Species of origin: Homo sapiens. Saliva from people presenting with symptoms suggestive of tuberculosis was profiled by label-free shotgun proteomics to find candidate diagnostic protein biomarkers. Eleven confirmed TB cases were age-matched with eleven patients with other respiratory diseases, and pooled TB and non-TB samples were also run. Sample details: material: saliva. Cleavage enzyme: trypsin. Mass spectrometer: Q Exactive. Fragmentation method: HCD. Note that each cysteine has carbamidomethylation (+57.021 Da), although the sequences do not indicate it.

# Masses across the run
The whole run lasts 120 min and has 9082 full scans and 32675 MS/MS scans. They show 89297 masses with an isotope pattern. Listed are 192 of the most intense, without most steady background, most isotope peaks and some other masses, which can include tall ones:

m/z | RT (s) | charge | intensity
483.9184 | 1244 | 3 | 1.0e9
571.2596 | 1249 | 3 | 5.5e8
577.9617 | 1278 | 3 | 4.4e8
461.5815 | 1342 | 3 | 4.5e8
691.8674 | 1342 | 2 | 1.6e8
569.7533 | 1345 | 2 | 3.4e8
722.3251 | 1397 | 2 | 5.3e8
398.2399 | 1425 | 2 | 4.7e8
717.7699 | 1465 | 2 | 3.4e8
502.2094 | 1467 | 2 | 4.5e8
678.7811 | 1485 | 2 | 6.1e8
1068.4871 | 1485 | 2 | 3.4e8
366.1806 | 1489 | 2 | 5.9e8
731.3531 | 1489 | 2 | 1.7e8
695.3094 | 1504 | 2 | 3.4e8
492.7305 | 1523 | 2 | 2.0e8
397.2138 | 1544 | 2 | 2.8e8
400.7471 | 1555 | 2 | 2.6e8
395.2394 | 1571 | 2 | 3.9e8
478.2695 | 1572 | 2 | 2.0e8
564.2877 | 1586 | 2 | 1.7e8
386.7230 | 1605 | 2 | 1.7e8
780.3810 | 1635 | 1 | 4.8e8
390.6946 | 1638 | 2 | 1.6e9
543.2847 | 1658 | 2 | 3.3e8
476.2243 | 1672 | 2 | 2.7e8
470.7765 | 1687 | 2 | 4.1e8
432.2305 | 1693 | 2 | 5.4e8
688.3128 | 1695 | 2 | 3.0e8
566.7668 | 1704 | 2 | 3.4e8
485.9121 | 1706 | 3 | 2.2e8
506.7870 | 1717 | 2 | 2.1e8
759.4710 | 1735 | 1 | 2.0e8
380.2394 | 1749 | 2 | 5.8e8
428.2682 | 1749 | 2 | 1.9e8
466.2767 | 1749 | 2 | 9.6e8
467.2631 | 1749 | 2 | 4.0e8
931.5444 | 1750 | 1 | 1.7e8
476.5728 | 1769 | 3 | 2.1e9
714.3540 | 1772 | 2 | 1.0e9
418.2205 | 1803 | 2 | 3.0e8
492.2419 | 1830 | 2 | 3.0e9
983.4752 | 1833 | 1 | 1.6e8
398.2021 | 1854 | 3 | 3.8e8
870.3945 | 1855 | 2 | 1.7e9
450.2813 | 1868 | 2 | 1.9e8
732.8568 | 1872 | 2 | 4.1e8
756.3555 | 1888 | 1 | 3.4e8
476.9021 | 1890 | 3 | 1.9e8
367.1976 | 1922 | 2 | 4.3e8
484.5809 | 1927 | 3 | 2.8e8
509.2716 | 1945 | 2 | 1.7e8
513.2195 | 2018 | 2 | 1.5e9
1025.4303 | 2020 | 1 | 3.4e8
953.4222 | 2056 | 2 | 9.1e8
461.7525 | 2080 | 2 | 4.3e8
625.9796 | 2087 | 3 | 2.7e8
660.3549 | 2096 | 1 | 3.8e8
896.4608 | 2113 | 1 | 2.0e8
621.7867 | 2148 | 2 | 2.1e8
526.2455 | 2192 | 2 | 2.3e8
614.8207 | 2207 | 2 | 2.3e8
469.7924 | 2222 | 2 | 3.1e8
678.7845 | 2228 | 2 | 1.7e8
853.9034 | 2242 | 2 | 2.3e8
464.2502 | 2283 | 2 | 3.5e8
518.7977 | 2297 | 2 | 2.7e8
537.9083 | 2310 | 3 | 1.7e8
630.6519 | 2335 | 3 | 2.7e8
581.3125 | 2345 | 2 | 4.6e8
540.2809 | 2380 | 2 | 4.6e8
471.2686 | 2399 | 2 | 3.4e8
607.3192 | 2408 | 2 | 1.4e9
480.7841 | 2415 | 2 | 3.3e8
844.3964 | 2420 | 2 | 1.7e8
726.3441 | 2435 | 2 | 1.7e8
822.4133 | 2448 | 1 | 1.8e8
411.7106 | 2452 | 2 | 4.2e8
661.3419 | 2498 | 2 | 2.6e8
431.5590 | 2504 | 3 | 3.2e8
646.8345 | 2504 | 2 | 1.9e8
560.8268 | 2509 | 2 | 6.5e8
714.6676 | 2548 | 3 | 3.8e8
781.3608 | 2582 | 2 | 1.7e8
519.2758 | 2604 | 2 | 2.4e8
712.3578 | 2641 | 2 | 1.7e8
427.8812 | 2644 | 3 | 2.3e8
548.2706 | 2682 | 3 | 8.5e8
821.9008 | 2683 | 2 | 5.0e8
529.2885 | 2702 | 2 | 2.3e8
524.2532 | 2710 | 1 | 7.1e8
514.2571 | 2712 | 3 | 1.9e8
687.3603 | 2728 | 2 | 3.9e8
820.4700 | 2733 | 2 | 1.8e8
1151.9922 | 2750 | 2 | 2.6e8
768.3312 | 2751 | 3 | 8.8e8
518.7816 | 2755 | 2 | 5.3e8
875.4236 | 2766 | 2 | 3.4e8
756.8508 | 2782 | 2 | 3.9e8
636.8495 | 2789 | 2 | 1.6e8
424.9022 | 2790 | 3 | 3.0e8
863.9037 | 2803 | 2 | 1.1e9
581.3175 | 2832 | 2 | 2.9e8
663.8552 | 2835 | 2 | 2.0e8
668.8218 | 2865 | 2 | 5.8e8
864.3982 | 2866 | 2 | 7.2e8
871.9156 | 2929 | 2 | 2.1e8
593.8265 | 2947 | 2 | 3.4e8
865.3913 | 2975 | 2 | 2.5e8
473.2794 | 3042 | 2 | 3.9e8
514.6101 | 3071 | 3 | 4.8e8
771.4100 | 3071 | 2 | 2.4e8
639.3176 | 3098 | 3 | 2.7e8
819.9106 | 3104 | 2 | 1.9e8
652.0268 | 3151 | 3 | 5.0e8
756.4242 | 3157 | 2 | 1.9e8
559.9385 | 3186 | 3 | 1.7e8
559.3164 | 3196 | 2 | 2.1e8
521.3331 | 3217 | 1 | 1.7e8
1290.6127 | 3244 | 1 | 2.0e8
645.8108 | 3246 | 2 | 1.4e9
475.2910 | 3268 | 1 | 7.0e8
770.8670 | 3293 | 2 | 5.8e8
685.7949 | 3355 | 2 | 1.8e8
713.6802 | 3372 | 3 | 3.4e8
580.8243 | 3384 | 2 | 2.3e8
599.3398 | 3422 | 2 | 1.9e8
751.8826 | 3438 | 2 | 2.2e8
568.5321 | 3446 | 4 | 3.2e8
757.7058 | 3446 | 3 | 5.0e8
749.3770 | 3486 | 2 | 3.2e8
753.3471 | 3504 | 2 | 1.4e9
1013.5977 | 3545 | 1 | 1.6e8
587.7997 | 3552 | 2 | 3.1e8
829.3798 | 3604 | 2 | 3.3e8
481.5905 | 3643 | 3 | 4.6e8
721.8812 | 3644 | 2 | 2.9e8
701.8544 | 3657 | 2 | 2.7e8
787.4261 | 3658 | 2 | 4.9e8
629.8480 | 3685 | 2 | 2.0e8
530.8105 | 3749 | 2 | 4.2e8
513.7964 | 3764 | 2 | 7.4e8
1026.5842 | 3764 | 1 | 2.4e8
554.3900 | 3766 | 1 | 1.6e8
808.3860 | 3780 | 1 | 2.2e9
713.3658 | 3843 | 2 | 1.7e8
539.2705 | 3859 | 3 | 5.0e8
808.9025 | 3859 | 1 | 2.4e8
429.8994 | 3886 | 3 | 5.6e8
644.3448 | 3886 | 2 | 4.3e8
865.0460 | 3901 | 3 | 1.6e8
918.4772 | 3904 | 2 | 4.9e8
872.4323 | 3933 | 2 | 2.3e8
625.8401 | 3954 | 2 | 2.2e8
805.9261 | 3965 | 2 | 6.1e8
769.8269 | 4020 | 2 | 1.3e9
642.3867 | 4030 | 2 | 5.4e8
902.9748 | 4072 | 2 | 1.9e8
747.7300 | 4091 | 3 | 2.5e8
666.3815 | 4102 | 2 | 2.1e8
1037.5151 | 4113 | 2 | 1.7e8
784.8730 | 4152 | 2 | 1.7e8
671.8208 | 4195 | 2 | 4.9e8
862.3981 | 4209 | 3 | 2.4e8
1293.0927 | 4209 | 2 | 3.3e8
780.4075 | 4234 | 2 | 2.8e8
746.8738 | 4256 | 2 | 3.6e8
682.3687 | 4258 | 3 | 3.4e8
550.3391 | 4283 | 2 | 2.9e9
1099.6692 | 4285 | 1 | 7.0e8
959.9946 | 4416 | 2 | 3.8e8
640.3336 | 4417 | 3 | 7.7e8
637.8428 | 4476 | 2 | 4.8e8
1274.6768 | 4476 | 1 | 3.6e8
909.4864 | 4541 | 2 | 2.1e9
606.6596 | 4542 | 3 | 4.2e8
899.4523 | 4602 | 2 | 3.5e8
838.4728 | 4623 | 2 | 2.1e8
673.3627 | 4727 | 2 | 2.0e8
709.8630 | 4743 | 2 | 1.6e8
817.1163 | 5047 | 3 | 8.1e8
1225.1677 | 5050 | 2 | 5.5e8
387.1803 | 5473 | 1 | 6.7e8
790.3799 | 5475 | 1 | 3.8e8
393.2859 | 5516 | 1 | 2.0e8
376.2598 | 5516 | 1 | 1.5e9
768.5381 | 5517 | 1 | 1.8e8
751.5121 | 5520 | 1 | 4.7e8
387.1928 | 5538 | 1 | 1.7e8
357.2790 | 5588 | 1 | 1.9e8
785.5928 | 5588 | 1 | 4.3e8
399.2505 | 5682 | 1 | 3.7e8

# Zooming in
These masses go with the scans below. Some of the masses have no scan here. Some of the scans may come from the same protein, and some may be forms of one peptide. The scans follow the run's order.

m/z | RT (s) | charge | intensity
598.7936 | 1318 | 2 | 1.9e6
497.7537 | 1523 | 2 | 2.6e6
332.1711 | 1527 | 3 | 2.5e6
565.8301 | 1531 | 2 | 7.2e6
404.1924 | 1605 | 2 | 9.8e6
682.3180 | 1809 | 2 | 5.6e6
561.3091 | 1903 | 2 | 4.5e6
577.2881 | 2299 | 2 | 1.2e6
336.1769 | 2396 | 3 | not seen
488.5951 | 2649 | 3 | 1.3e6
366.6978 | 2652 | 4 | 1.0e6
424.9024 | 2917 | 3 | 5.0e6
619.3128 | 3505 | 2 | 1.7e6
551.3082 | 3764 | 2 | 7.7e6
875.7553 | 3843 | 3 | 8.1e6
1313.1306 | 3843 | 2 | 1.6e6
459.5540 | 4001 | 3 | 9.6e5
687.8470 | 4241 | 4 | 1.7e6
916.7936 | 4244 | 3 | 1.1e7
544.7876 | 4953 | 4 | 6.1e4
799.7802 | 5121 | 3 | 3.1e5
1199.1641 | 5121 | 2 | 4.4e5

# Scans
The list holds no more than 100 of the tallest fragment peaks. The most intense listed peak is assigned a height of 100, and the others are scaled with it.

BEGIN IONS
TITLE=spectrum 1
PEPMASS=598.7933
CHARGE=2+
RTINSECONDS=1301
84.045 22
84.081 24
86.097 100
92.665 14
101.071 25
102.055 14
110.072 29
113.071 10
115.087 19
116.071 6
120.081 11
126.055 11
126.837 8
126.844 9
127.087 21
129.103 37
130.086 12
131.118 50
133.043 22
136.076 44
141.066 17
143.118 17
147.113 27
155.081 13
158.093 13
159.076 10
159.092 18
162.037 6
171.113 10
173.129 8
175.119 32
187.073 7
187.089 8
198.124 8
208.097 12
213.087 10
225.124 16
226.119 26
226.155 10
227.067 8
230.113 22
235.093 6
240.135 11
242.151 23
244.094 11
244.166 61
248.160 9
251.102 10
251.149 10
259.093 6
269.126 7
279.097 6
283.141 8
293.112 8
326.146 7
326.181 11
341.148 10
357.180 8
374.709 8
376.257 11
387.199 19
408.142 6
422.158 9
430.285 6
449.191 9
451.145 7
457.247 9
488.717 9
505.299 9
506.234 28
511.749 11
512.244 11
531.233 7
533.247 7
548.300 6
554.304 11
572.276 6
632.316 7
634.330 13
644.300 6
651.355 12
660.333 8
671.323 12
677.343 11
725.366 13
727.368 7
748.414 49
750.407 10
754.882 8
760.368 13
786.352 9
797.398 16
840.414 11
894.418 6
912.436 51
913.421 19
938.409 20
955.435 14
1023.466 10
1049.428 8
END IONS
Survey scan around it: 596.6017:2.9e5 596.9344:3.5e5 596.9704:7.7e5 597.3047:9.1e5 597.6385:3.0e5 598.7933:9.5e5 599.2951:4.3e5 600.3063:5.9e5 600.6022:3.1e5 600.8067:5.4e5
Peak identities: 86.097 imm(L/I) | 136.076 imm(Y) | 129.103 y1-H2O | 147.113 y1 | 101.071 imm(Q) | 84.081 imm(K-NH3) | 242.151 b2 | 84.045 imm(E-H2O) | 938.409 y7-NH3 | 225.124 b2-NH3 | 955.435 y7 | 102.055 imm(E) | 130.086 y1-NH3 | 840.414 y6 | 677.343 y5 | 422.158 int. YEE | 248.160 y2 | 357.180 b3 | 533.247 y8-H2O^2+ | 548.300 y4 | 408.142 int. DYE
Suggested sequence: LQDYEEK(+43.01)TK (prob. 50%); (+43.01)-LQDYEEKTK (prob. 5%); none of these (prob. 45%)
Too few site-determining ions to place the modification firmly.

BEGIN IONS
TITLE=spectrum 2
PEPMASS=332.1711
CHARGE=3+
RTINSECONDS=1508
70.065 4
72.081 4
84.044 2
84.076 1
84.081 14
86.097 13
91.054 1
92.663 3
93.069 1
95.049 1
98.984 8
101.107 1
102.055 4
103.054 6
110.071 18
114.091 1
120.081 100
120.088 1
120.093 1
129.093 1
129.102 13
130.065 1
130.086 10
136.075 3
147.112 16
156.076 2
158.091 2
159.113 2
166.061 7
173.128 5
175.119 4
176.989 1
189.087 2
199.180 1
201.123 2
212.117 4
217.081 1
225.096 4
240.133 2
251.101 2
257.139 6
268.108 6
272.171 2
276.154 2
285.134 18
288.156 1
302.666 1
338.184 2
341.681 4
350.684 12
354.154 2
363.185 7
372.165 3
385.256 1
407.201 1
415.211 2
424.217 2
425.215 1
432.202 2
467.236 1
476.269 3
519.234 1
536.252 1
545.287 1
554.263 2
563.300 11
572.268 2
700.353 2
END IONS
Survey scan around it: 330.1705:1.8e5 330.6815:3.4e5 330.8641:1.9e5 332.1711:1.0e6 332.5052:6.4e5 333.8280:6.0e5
Peak identities: 120.081 imm(F) | 110.071 imm(H) | 285.134 int. FH | 147.112 y1 | 84.081 imm(K-NH3) | 129.102 y1-H2O | 86.097 imm(L/I) | 350.684 y6^2+ | 563.300 y5 | 130.086 y1-NH3 | 363.185 y3 | 257.139 int. FH-CO | 173.128 int. SL-CO | 341.681 y6-H2O^2+ | 102.055 imm(E) | 225.096 int. HS | 372.165 int. FHS | 476.269 y4 | 415.211 y7-H2O^2+ | 276.154 y2 | 189.087 int. SE-CO | 432.202 b3 | 354.154 int. FHS-H2O | 424.217 y7^2+ | 84.044 imm(E-H2O) | 201.123 int. SL | 700.353 y6 | 545.287 y5-H2O | 288.156 int. SLS | 101.107 imm(K) | 519.234 b4 | 425.215 int. HSLS | 217.081 int. SE
Suggested sequence: FFHSLSEK (prob. 99%)

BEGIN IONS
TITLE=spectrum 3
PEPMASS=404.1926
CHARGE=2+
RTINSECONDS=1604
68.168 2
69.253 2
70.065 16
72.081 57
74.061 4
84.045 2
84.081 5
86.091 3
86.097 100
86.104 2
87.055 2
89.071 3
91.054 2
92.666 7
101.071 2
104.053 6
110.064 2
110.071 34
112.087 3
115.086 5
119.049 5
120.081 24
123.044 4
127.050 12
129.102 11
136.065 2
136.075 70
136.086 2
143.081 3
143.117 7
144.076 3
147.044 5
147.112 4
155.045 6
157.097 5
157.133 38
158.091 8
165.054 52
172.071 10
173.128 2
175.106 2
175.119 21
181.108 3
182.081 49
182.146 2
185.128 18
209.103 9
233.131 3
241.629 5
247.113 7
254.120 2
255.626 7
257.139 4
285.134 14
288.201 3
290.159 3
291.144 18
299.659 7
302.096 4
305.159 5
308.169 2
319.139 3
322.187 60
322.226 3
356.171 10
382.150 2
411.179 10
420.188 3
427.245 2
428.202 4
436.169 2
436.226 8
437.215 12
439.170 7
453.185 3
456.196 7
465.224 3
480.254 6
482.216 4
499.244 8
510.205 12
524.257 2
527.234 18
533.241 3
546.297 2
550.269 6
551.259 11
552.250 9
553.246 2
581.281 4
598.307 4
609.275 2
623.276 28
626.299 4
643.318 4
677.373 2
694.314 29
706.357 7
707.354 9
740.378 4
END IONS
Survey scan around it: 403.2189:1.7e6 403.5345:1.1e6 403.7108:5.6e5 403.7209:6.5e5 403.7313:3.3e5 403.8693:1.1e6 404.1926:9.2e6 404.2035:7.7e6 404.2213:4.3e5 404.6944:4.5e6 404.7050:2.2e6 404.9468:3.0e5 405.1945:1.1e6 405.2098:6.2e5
Peak identities: 136.075 imm(Y) | 72.081 imm(V) | 182.081 y1 | 110.071 imm(H) | 120.081 imm(F) | 291.144 a3 | 527.234 b5 | 510.205 b5-NH3 | 356.171 int. FHA | 172.071 b2 | 439.170 b4-NH3 | 456.196 b4 | 155.045 b2-NH3 | 626.299 b6 | 598.307 a6 | 428.202 a4 | 319.139 b3 | 144.076 a2 | 87.055 imm(N) | 609.275 b6-NH3 | 308.169 int. HAV
Suggested sequence: GNFHAVY (prob. 30%); none of these (prob. 70%)

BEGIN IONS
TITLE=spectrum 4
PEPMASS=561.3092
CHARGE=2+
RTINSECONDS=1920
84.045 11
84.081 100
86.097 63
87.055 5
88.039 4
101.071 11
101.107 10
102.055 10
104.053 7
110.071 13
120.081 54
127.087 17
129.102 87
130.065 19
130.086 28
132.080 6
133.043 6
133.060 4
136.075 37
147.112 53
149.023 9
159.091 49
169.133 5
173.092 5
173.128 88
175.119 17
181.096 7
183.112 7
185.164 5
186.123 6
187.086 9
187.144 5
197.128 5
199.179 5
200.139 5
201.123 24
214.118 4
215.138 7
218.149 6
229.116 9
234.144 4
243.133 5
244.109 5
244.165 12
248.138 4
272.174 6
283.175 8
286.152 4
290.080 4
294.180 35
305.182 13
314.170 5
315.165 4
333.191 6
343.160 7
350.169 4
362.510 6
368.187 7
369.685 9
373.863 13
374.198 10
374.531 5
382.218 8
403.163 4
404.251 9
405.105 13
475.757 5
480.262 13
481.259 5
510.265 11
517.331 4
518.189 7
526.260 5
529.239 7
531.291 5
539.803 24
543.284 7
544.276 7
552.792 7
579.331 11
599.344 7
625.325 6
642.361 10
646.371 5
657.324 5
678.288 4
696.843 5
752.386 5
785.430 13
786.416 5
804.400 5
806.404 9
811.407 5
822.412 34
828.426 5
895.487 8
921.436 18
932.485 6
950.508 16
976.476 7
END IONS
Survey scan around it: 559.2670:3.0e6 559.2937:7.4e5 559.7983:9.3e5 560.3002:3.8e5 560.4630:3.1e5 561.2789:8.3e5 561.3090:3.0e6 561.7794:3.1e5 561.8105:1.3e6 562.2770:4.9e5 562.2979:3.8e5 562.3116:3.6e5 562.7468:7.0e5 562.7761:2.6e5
Peak identities: none made
Suggested sequence: unidentified

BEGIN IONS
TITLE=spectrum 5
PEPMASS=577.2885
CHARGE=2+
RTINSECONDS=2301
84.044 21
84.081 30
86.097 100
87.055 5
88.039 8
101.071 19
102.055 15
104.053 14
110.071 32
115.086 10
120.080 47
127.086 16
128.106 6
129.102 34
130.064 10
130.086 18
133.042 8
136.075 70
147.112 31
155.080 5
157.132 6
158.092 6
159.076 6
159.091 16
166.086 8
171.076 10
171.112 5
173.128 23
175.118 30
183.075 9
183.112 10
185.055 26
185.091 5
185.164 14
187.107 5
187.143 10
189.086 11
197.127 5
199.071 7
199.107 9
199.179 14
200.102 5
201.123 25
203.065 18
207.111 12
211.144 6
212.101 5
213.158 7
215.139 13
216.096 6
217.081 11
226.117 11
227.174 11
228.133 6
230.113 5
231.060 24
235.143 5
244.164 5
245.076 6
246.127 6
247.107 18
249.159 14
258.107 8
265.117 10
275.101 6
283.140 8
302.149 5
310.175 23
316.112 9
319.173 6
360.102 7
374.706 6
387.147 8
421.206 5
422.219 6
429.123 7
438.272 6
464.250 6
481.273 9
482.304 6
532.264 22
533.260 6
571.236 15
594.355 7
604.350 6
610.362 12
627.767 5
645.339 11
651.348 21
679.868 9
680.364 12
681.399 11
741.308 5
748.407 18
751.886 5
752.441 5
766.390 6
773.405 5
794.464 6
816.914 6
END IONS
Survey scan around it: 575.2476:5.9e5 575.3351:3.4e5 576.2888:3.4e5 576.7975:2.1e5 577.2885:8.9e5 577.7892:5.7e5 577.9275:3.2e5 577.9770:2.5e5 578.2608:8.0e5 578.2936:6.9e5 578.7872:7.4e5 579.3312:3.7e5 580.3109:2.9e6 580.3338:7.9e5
Peak identities: 86.097 imm(L/I) | 136.075 imm(Y) | 129.102 y1-H2O | 147.112 y1 | 84.081 imm(K-NH3) | 231.060 b2 | 310.175 y2 | 84.044 imm(E-H2O) | 203.065 a2 | 130.086 y1-NH3 | 102.055 imm(E) | 481.273 y3 | 88.039 a1 | 594.355 y4 | 429.123 b4-H2O | 360.102 b3 | 794.464 y6 | 464.250 y3-NH3
Suggested sequence: DDESLIK(+43.01)YK (prob. 75%); none of these (prob. 25%)

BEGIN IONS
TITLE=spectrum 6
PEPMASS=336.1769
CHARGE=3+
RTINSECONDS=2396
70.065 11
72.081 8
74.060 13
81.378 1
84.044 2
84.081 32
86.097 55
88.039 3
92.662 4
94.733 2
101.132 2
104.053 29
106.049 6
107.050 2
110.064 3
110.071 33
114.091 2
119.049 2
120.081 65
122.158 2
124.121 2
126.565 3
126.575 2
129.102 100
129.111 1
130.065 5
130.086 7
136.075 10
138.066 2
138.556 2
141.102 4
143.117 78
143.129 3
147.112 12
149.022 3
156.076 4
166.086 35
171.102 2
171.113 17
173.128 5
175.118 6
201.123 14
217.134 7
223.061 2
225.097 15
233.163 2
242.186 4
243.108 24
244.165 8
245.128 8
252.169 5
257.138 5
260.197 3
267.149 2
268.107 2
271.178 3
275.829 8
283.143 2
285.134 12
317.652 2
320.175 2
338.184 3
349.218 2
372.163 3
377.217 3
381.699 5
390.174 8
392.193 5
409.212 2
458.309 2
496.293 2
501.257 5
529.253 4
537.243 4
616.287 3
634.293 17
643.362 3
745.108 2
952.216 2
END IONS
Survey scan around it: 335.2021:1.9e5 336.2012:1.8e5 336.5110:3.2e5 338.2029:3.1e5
Peak identities: 120.081 imm(F) | 86.097 imm(L/I) | 110.071 imm(H) | 84.081 imm(K-NH3) | 104.053 imm(M) | 243.108 y2 | 634.293 y5 | 225.097 y2-H2O | 70.065 imm(P) | 245.128 b2 | 390.174 y3 | 217.134 a2 | 106.049 y1 | 381.699 y6^2+ | 392.193 int. PFF | 537.243 y4 | 529.253 int. PFFH | 616.287 y5-H2O | 88.039 y1-H2O | 372.163 y3-H2O | 317.652 y5^2+
Suggested sequence: MIKPFFHS (prob. 99%)

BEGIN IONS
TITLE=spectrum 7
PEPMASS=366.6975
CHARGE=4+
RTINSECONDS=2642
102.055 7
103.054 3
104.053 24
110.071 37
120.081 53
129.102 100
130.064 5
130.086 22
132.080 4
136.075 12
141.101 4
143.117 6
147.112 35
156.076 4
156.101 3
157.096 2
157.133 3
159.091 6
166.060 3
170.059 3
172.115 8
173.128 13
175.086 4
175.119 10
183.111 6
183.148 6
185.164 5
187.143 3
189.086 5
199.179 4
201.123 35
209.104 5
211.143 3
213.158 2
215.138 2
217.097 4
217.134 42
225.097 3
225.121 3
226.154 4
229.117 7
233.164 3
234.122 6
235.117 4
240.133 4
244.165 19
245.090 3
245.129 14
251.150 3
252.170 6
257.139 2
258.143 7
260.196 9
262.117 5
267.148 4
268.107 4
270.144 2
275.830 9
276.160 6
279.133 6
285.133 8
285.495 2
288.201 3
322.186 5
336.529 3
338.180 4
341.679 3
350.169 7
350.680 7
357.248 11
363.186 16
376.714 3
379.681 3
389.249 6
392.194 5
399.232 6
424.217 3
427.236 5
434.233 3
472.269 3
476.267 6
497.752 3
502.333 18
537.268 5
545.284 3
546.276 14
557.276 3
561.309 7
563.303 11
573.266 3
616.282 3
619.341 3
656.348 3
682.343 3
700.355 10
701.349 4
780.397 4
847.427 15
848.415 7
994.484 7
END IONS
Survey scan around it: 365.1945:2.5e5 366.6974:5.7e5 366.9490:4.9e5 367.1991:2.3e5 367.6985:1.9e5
Against scan 6, the neutral mass is about 457.25 Da heavier. Shared peaks include that scan's b2. Shifted by that mass, divided by the ion's charge: scan 6's y1 to 563.303 (y5 here), y2 to 700.355 (y6 here), y3 to 847.427 (y7 here), y4 to 994.484 (y8 here), y5^2+ to 546.276 (y9^2+ here).
Peak identities: 129.102 y1-H2O | 120.081 imm(F) | 217.134 a2 | 110.071 imm(H) | 201.123 int. SL | 147.112 y1 | 104.053 imm(M) | 130.086 y1-NH3 | 363.186 y3 | 847.427 y7 | 245.129 b2 | 546.276 y9^2+ | 173.128 int. SL-CO | 563.303 y5 | 700.355 y6 | 285.133 int. FH | 102.055 imm(E) | 350.680 y6^2+ | 258.143 y2-H2O | 994.484 y8 | 183.111 int. SL-H2O | 276.160 y2 | 476.267 y4 | 234.122 y6^3+ | 537.268 y9-H2O^2+ | 392.194 int. PFF | 338.180 int. HSL | 226.154 int. KP | 424.217 y7^2+ | 497.752 y8^2+ | 616.282 int. PFFHS | 225.097 int. HS | 545.284 y5-H2O | 341.679 y6-H2O^2+ | 682.343 y6-H2O | 257.139 int. FH-CO
Suggested sequence: MIKPFFHSLSEK (prob. 99%)

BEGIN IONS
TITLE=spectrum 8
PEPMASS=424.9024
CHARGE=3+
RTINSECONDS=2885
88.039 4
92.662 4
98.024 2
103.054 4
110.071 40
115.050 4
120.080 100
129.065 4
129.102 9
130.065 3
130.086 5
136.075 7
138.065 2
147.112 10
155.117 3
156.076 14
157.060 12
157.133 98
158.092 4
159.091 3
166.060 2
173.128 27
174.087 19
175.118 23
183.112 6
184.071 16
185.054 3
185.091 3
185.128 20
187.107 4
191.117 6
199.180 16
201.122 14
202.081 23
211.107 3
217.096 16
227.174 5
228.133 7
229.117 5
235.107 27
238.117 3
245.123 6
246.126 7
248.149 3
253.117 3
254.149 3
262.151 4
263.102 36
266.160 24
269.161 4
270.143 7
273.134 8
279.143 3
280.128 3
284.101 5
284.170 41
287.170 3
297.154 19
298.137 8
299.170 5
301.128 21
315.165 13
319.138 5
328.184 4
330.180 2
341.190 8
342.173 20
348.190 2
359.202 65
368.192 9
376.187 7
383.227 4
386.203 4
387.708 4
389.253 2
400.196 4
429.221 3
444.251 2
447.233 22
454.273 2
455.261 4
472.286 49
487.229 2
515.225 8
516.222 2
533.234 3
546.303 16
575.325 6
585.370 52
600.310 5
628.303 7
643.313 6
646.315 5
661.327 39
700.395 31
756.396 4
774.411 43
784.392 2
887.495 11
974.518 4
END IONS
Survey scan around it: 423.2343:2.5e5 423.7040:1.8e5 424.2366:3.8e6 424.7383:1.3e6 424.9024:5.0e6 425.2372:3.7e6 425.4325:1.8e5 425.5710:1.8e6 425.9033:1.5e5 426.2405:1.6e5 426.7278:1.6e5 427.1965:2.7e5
Peak identities: 157.133 a2 | 774.411 y6 | 284.170 y2 | 110.071 imm(H) | 661.327 y5 | 266.160 y2-H2O | 447.233 y3 | 185.128 b2 | 297.154 int. LNS-H2O | 546.303 y4 | 315.165 int. LNS | 887.495 y7 | 147.112 y1 | 368.192 b4-H2O | 129.102 y1-H2O | 515.225 int. DVYH | 136.075 imm(Y) | 643.313 y5-H2O | 130.086 y1-NH3 | 299.170 b3 | 387.708 y6^2+ | 328.184 int. IDV | 88.039 imm(D) | 386.203 b4 | 400.196 int. VYH | 974.518 y8 | 756.396 y6-H2O | 429.221 y3-H2O | 444.251 y7^2+
Suggested sequence: ALNSIIDVYHK (prob. 99%)

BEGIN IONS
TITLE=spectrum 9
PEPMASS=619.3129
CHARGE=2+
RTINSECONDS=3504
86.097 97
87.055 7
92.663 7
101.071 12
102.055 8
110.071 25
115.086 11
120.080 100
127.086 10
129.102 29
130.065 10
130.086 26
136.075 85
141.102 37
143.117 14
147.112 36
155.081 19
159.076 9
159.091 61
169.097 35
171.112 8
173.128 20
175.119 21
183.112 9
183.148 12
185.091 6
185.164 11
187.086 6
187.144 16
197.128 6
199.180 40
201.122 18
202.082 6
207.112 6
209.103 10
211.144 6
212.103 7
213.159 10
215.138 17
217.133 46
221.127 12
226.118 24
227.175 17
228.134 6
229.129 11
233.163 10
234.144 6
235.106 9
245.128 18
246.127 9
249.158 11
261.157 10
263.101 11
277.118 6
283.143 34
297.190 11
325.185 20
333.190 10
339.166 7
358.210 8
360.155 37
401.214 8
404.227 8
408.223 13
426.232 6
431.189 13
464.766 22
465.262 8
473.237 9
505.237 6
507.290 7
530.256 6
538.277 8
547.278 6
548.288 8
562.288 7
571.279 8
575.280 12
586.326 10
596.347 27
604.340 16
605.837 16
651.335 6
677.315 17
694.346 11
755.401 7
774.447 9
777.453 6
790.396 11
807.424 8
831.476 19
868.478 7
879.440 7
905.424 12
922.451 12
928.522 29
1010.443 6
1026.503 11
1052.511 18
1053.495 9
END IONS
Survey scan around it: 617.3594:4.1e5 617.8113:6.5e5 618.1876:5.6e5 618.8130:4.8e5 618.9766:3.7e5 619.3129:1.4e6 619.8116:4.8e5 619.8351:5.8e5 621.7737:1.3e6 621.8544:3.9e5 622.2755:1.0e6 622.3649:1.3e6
Peak identities: 120.080 imm(F) | 86.097 imm(L/I) | 141.102 a2 | 360.155 int. PFD | 147.112 y1 | 169.097 b2 | 129.102 y1-H2O | 130.086 y1-NH3 | 1052.511 y8-NH3 | 677.315 y5-NH3 | 431.189 b4 | 575.280 y9-NH3^2+ | 922.451 y7 | 905.424 y7-NH3 | 694.346 y5 | 790.396 y6-NH3 | 473.237 int. PFDL | 401.214 y3-NH3 | 404.227 y6^2+ | 807.424 y6 | 102.055 imm(E) | 339.166 y5-NH3^2+ | 530.256 y4-NH3 | 547.278 y4
Suggested sequence: APFDLFEN(+0.98)RK (prob. 45%); APFDLFENR(+0.98)K (prob. 40%)
Too few site-determining ions to place the modification firmly.

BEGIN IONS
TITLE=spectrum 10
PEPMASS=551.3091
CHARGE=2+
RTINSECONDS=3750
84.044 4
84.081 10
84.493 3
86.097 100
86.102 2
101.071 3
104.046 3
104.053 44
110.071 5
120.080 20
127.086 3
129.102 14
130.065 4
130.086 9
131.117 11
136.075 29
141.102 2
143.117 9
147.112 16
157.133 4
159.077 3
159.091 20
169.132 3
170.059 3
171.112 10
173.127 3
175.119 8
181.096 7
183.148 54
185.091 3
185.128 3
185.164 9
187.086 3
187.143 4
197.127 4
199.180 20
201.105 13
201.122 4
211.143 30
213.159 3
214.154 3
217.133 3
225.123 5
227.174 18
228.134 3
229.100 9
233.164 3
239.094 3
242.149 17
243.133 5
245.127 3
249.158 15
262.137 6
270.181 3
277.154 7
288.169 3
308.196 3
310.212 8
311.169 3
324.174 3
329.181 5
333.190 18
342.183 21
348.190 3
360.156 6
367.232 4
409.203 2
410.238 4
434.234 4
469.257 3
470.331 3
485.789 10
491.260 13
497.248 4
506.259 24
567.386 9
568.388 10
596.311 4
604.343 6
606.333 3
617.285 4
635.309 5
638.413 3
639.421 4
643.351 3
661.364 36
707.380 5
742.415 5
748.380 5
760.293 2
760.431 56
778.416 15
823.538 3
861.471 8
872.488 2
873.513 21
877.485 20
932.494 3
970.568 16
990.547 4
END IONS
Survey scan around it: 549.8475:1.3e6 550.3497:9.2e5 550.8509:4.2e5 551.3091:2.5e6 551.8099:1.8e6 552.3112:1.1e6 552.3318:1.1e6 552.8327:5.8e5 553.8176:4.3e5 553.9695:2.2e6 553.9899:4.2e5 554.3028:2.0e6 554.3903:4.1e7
Peak identities: 86.097 imm(L/I) | 760.431 y7 | 183.148 int. PI-CO | 104.053 imm(M) | 661.364 y6 | 211.143 int. PI | 873.513 y8 | 342.183 b3 | 159.091 imm(W) | 333.190 y2 | 970.568 y9 | 147.112 y1 | 129.102 y1-H2O | 201.105 a2 | 491.260 y4 | 485.789 y9^2+ | 84.081 imm(K-NH3) | 171.112 int. GL | 229.100 b2 | 130.086 y1-NH3 | 143.117 int. GL-CO | 185.164 int. IV-CO | 310.212 int. PIV | 604.343 y5 | 742.415 y7-H2O | 329.181 int. GLGT | 434.234 y3 | 367.232 int. PIVG | 643.351 y6-H2O | 228.134 int. GLG | 270.181 int. IVG | 324.174 b3-H2O | 213.159 int. IV | 159.077 int. GT
Suggested sequence: MPIVGLGTWK (prob. 99%)

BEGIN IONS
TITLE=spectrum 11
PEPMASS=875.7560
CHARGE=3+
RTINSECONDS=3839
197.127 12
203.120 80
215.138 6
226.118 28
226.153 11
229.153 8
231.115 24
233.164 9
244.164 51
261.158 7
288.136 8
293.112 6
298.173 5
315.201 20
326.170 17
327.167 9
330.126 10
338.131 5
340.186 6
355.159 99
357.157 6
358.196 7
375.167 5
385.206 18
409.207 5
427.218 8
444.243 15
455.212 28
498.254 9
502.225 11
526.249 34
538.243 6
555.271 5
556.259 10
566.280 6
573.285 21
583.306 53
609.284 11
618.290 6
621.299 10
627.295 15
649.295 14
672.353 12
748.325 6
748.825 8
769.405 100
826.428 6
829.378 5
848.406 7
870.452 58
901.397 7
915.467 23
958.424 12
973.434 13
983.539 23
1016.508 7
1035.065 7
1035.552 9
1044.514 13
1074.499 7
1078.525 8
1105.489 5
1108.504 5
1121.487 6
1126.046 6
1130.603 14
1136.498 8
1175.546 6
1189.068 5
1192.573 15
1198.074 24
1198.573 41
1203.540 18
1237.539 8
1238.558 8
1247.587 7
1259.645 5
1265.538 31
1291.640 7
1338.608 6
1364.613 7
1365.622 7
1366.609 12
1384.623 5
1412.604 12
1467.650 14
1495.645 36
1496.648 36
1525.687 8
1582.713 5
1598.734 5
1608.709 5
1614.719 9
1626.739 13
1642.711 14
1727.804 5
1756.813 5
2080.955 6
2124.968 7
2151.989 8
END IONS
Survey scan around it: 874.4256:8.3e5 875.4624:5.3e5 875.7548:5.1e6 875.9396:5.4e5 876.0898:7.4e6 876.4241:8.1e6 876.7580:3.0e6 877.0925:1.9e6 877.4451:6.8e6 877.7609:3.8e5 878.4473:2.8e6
Peak identities: 769.405 y7 | 203.120 a2 | 870.452 y8 | 244.164 y2 | 1198.573 y21^2+ iso1 | 1496.648 b13 iso1 | 1495.645 b13 | 526.249 int. PVEEA | 455.212 int. PVEE | 1198.074 y21^2+ | 231.115 b2 | 983.539 y9 | 573.285 y5 | 315.201 y3 | 385.206 y7^2+ | 1203.540 b11 | 326.170 int. PVE | 444.243 y4 | 1467.650 a13 | 1130.603 y10 | 1642.711 b14 | 1044.514 y18^2+ | 1366.609 b12 | 197.127 int. PV | 672.353 y6 | 226.153 y2-H2O | 330.126 int. EEA | 556.259 y5-NH3 | 233.164 int. FL-CO | 1614.719 a14 | 427.218 y4-NH3 | 288.136 b3 | 748.825 b13^2+ iso1 | 848.406 b8 | 1074.499 b10 | 261.158 int. FL | 1126.046 y19^2+ | 1338.608 a12 | 748.325 b13^2+ | 293.112 int. EY | 215.138 int. LT | 1175.546 a11 | 357.157 b4-H2O | 1189.068 y21-H2O^2+ | 298.173 y3-NH3 | 1259.645 y11 | 555.271 y5-H2O | 375.167 b4
Suggested sequence: MVGSYGPRPEEYEFLTPVEEAPK (prob. 99%)

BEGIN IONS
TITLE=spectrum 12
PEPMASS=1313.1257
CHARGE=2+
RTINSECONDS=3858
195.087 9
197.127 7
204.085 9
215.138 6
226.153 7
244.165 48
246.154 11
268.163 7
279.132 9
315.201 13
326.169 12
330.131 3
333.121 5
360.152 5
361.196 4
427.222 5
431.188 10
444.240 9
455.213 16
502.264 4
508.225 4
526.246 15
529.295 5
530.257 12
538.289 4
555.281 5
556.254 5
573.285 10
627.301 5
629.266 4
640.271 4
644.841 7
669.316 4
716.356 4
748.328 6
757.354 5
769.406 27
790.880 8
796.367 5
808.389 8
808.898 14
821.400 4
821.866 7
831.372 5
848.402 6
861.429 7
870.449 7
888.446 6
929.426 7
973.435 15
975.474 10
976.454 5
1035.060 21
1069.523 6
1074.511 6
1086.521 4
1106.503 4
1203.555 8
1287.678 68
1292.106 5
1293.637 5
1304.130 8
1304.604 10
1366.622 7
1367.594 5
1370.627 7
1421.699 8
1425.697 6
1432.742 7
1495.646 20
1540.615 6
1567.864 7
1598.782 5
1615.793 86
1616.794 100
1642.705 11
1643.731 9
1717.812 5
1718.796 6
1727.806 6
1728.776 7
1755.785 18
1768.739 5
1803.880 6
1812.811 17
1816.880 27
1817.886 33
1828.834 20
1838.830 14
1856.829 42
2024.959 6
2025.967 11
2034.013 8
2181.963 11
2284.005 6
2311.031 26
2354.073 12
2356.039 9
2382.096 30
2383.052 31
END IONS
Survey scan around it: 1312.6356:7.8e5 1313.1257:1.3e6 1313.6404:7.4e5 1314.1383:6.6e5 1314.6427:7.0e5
Same neutral mass as scan 11, at another charge and at about the same time. Recurring here: that scan's b13^2+, b14, y2, y3, y4, y5, y7 and y8.
Peak identities: 244.165 y2 | 1856.829 b16 | 2382.096 b21 | 769.406 y7 | 2311.031 b20 | 1495.646 b13 | 1755.785 b15 | 455.213 int. PVEE | 526.246 int. PVEEA | 1838.830 b16-H2O | 315.201 y3 | 326.169 int. PVE | 1642.705 b14 | 573.285 y5 | 1304.604 precursor-NH3^2+ | 444.240 y4 | 1304.130 precursor-H2O^2+ | 1203.555 b11 | 870.449 y8 | 821.866 b14^2+ | 226.153 y2-H2O | 1366.622 b12 | 1074.511 b10 | 748.328 b13^2+ | 1727.806 a15 | 848.402 b8 | 427.222 y4-NH3 | 555.281 y5-H2O | 556.254 y5-NH3 | 831.372 b8-NH3 | 330.131 int. EEA
Suggested sequence: MVGSYGPRPEEYEFLTPVEEAPK (prob. 99%)

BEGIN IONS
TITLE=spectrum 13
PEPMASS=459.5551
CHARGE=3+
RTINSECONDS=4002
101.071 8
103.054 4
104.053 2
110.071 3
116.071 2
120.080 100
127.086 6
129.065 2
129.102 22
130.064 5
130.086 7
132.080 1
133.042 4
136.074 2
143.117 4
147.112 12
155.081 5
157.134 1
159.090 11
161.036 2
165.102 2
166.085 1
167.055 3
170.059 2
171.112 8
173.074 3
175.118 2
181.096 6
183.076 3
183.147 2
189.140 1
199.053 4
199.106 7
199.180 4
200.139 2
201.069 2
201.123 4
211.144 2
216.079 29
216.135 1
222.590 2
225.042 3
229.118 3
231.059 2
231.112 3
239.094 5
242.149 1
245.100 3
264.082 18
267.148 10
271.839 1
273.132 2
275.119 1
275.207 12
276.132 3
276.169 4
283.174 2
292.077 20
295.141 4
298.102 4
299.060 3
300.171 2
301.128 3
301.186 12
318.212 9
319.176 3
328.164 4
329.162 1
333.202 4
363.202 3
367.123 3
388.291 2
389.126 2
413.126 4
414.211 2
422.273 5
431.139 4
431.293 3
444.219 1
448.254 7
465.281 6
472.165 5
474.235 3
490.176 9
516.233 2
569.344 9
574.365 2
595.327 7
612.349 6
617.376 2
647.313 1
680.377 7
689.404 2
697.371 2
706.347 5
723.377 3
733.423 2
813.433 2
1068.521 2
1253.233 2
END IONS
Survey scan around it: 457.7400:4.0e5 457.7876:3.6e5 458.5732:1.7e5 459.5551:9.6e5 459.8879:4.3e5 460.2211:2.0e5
Peak identities: 120.080 imm(F) | 129.102 y1-H2O | 292.077 b2 | 264.082 a2 | 147.112 y1 | 301.186 y2-NH3 | 267.148 int. FF-CO | 490.176 b4 | 318.212 y2 | 171.112 int. PT-CO | 101.071 imm(Q) | 199.106 int. PT | 448.254 y3-NH3 | 130.086 y1-NH3 | 595.327 y4-NH3 | 612.349 y4 | 465.281 y3 | 181.096 int. PT-H2O | 472.165 b4-H2O | 295.141 int. FF | 133.042 a1 | 723.377 y5-NH3 | 276.132 int. FQ | 319.176 int. FK(+43.01) | 474.235 int. PTFQ | 389.126 b3 | 104.053 imm(M)
Suggested sequence: CMPTFQFFK(+43.01)K (prob. 90%)

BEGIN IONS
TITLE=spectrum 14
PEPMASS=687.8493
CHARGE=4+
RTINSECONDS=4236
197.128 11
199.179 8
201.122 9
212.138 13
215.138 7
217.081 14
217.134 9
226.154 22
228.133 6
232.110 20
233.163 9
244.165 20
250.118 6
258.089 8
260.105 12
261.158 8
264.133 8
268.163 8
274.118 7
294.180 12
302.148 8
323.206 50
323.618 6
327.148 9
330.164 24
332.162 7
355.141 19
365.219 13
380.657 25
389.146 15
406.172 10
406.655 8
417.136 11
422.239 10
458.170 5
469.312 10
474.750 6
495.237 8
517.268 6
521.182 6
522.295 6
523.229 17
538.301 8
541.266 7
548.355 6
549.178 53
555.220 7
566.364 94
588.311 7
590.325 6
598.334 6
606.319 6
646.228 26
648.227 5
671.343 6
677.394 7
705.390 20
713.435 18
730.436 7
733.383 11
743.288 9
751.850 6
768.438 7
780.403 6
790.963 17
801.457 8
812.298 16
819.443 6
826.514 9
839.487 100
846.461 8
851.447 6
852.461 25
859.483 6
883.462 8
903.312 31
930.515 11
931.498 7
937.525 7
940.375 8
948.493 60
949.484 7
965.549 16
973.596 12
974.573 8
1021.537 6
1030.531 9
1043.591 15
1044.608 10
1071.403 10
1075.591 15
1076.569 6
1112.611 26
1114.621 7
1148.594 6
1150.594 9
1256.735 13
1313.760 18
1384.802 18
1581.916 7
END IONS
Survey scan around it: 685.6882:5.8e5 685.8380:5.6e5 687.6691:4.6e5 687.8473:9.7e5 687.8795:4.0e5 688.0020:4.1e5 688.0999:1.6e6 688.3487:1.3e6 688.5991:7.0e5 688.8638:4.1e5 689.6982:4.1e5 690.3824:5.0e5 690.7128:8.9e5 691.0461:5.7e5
Peak identities: 839.487 y16^2+ | 566.364 y5 | 549.178 b4 | 323.206 int. PPK | 903.312 b7 | 646.228 b5 | 226.154 y2-H2O | 232.110 a2 | 244.165 y2 | 355.141 int. CPP | 713.435 y6 | 1313.760 y12 | 1384.802 y13 | 790.963 y15^2+ | 523.229 int. PPCPA | 389.146 b3 | 365.219 int. APPV | 1256.735 y11 | 260.105 b2 | 294.180 int. PPV | 422.239 int. PPVAG | 469.312 y4 | 1071.403 b9 | 743.288 b6 | 826.514 y7 | 268.163 int. PVA | 228.133 int. VAG | 521.182 a4
Suggested sequence: CVECPPCPAPPVAGPSVFLFPPKPK (prob. 99%)

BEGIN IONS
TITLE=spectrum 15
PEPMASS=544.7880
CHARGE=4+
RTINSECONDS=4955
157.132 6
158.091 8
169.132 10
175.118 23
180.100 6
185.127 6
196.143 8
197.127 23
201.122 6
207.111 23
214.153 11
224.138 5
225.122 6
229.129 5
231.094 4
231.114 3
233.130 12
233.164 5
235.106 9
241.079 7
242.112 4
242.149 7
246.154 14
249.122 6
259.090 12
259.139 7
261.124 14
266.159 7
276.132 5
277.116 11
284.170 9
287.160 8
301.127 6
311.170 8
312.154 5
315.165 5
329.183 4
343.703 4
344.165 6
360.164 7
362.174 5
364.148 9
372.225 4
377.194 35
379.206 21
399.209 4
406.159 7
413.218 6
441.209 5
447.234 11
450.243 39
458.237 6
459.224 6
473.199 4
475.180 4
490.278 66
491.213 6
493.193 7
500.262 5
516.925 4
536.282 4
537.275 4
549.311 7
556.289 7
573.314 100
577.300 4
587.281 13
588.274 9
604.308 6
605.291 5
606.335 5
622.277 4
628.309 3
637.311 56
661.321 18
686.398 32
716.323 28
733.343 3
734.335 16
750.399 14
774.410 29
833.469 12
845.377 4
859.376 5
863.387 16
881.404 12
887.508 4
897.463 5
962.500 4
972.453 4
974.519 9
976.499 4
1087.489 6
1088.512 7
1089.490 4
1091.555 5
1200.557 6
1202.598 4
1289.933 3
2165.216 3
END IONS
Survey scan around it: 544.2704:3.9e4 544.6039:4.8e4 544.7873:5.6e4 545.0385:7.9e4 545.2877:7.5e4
Peak identities: none made
Suggested sequence: no peptide assigned

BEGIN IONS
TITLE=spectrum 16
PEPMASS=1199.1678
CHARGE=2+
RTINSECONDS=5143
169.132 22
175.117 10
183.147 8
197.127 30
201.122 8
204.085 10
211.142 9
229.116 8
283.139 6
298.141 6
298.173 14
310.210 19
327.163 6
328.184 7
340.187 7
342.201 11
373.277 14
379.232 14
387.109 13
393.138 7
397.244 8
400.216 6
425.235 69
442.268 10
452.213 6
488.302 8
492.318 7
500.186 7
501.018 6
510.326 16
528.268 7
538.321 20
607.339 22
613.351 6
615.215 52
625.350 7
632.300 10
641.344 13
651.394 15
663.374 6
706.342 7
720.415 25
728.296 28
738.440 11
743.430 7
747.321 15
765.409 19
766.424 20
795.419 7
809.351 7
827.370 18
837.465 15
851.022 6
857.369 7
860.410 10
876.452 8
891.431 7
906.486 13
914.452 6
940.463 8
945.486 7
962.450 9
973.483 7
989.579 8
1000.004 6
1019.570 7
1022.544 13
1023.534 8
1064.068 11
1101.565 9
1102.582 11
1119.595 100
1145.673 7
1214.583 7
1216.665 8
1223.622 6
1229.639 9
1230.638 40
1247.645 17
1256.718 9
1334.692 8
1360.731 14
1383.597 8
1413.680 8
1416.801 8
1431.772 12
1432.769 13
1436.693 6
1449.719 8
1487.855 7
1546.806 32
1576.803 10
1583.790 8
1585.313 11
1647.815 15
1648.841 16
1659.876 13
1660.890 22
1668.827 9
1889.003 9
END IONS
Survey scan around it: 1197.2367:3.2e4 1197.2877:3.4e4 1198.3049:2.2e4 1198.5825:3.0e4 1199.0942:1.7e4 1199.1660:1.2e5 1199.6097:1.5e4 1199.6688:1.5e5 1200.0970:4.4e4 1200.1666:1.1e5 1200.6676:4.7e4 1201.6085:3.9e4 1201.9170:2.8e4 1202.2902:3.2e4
Peak identities: 1119.595 y10 | 425.235 int. PVLD | 1230.638 y11-NH3 | 1546.806 y14 | 720.415 b7-H2O | 1660.890 y15 iso1 | 607.339 b6-H2O | 538.321 int. PVLDL | 765.409 y6 | 310.210 int. LPV | 1247.645 y11 | 510.326 b5 | 298.173 b3 | 1360.731 y12 | 379.232 b4-H2O | 373.277 y3 | 1022.544 y9 | 1432.769 y13 iso1 | 1659.876 y15 | 1431.772 y13 | 1102.582 y10-NH3 | 342.201 int. LDL | 738.440 b7 | 632.300 int. PGSINY | 1229.639 y11-H2O | 397.244 b4 | 488.302 y4 | 201.122 b2 | 328.184 int. VLD | 625.350 b6 | 492.318 b5-H2O | 393.138 int. NYD | 1019.570 b10-H2O | 283.139 int. QPG
Suggested sequence: SLPVLDLIDAIQPGSINYDLLK (prob. 99%)

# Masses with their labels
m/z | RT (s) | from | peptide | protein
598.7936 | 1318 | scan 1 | LQDYEEK(+43.01)TK (uncertain) | EZR, if the peptide is right
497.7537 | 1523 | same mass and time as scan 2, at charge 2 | FFHSLSEK | TXN
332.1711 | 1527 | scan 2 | FFHSLSEK | TXN
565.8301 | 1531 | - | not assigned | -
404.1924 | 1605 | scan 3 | GNFHAVY (only a guess) | S100A8, if the peptide is right
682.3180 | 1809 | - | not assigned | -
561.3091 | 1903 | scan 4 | not assigned | -
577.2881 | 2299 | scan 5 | DDESLIK(+43.01)YK (uncertain) | ARHGDIB, if the peptide is right
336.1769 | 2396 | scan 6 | MIKPFFHS | TXN
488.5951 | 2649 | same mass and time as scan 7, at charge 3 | MIKPFFHSLSEK | TXN
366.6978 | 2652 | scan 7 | MIKPFFHSLSEK | TXN
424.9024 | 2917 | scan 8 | ALNSIIDVYHK | S100A8
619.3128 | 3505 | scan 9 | APFDLFEN(+0.98)RK (site uncertain) | HSP90AA1
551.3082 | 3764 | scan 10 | MPIVGLGTWK | AKR1B10
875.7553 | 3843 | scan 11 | MVGSYGPRPEEYEFLTPVEEAPK | ARHGDIB
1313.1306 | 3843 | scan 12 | MVGSYGPRPEEYEFLTPVEEAPK | ARHGDIB
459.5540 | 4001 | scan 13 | CMPTFQFFK(+43.01)K | TXN
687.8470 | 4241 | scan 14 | CVECPPCPAPPVAGPSVFLFPPKPK | IGHG2
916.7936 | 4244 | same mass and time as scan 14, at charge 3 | CVECPPCPAPPVAGPSVFLFPPKPK | IGHG2
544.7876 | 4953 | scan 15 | not assigned | -
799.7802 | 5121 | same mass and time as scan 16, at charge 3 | SLPVLDLIDAIQPGSINYDLLK | LCP1
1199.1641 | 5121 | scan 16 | SLPVLDLIDAIQPGSINYDLLK | LCP1

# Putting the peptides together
- Scans 2, 6, 7 and 13: 4 peptides of Thioredoxin (TXN, P10599). These scans cover residues 37-48 and 73-82 of its 105 residues.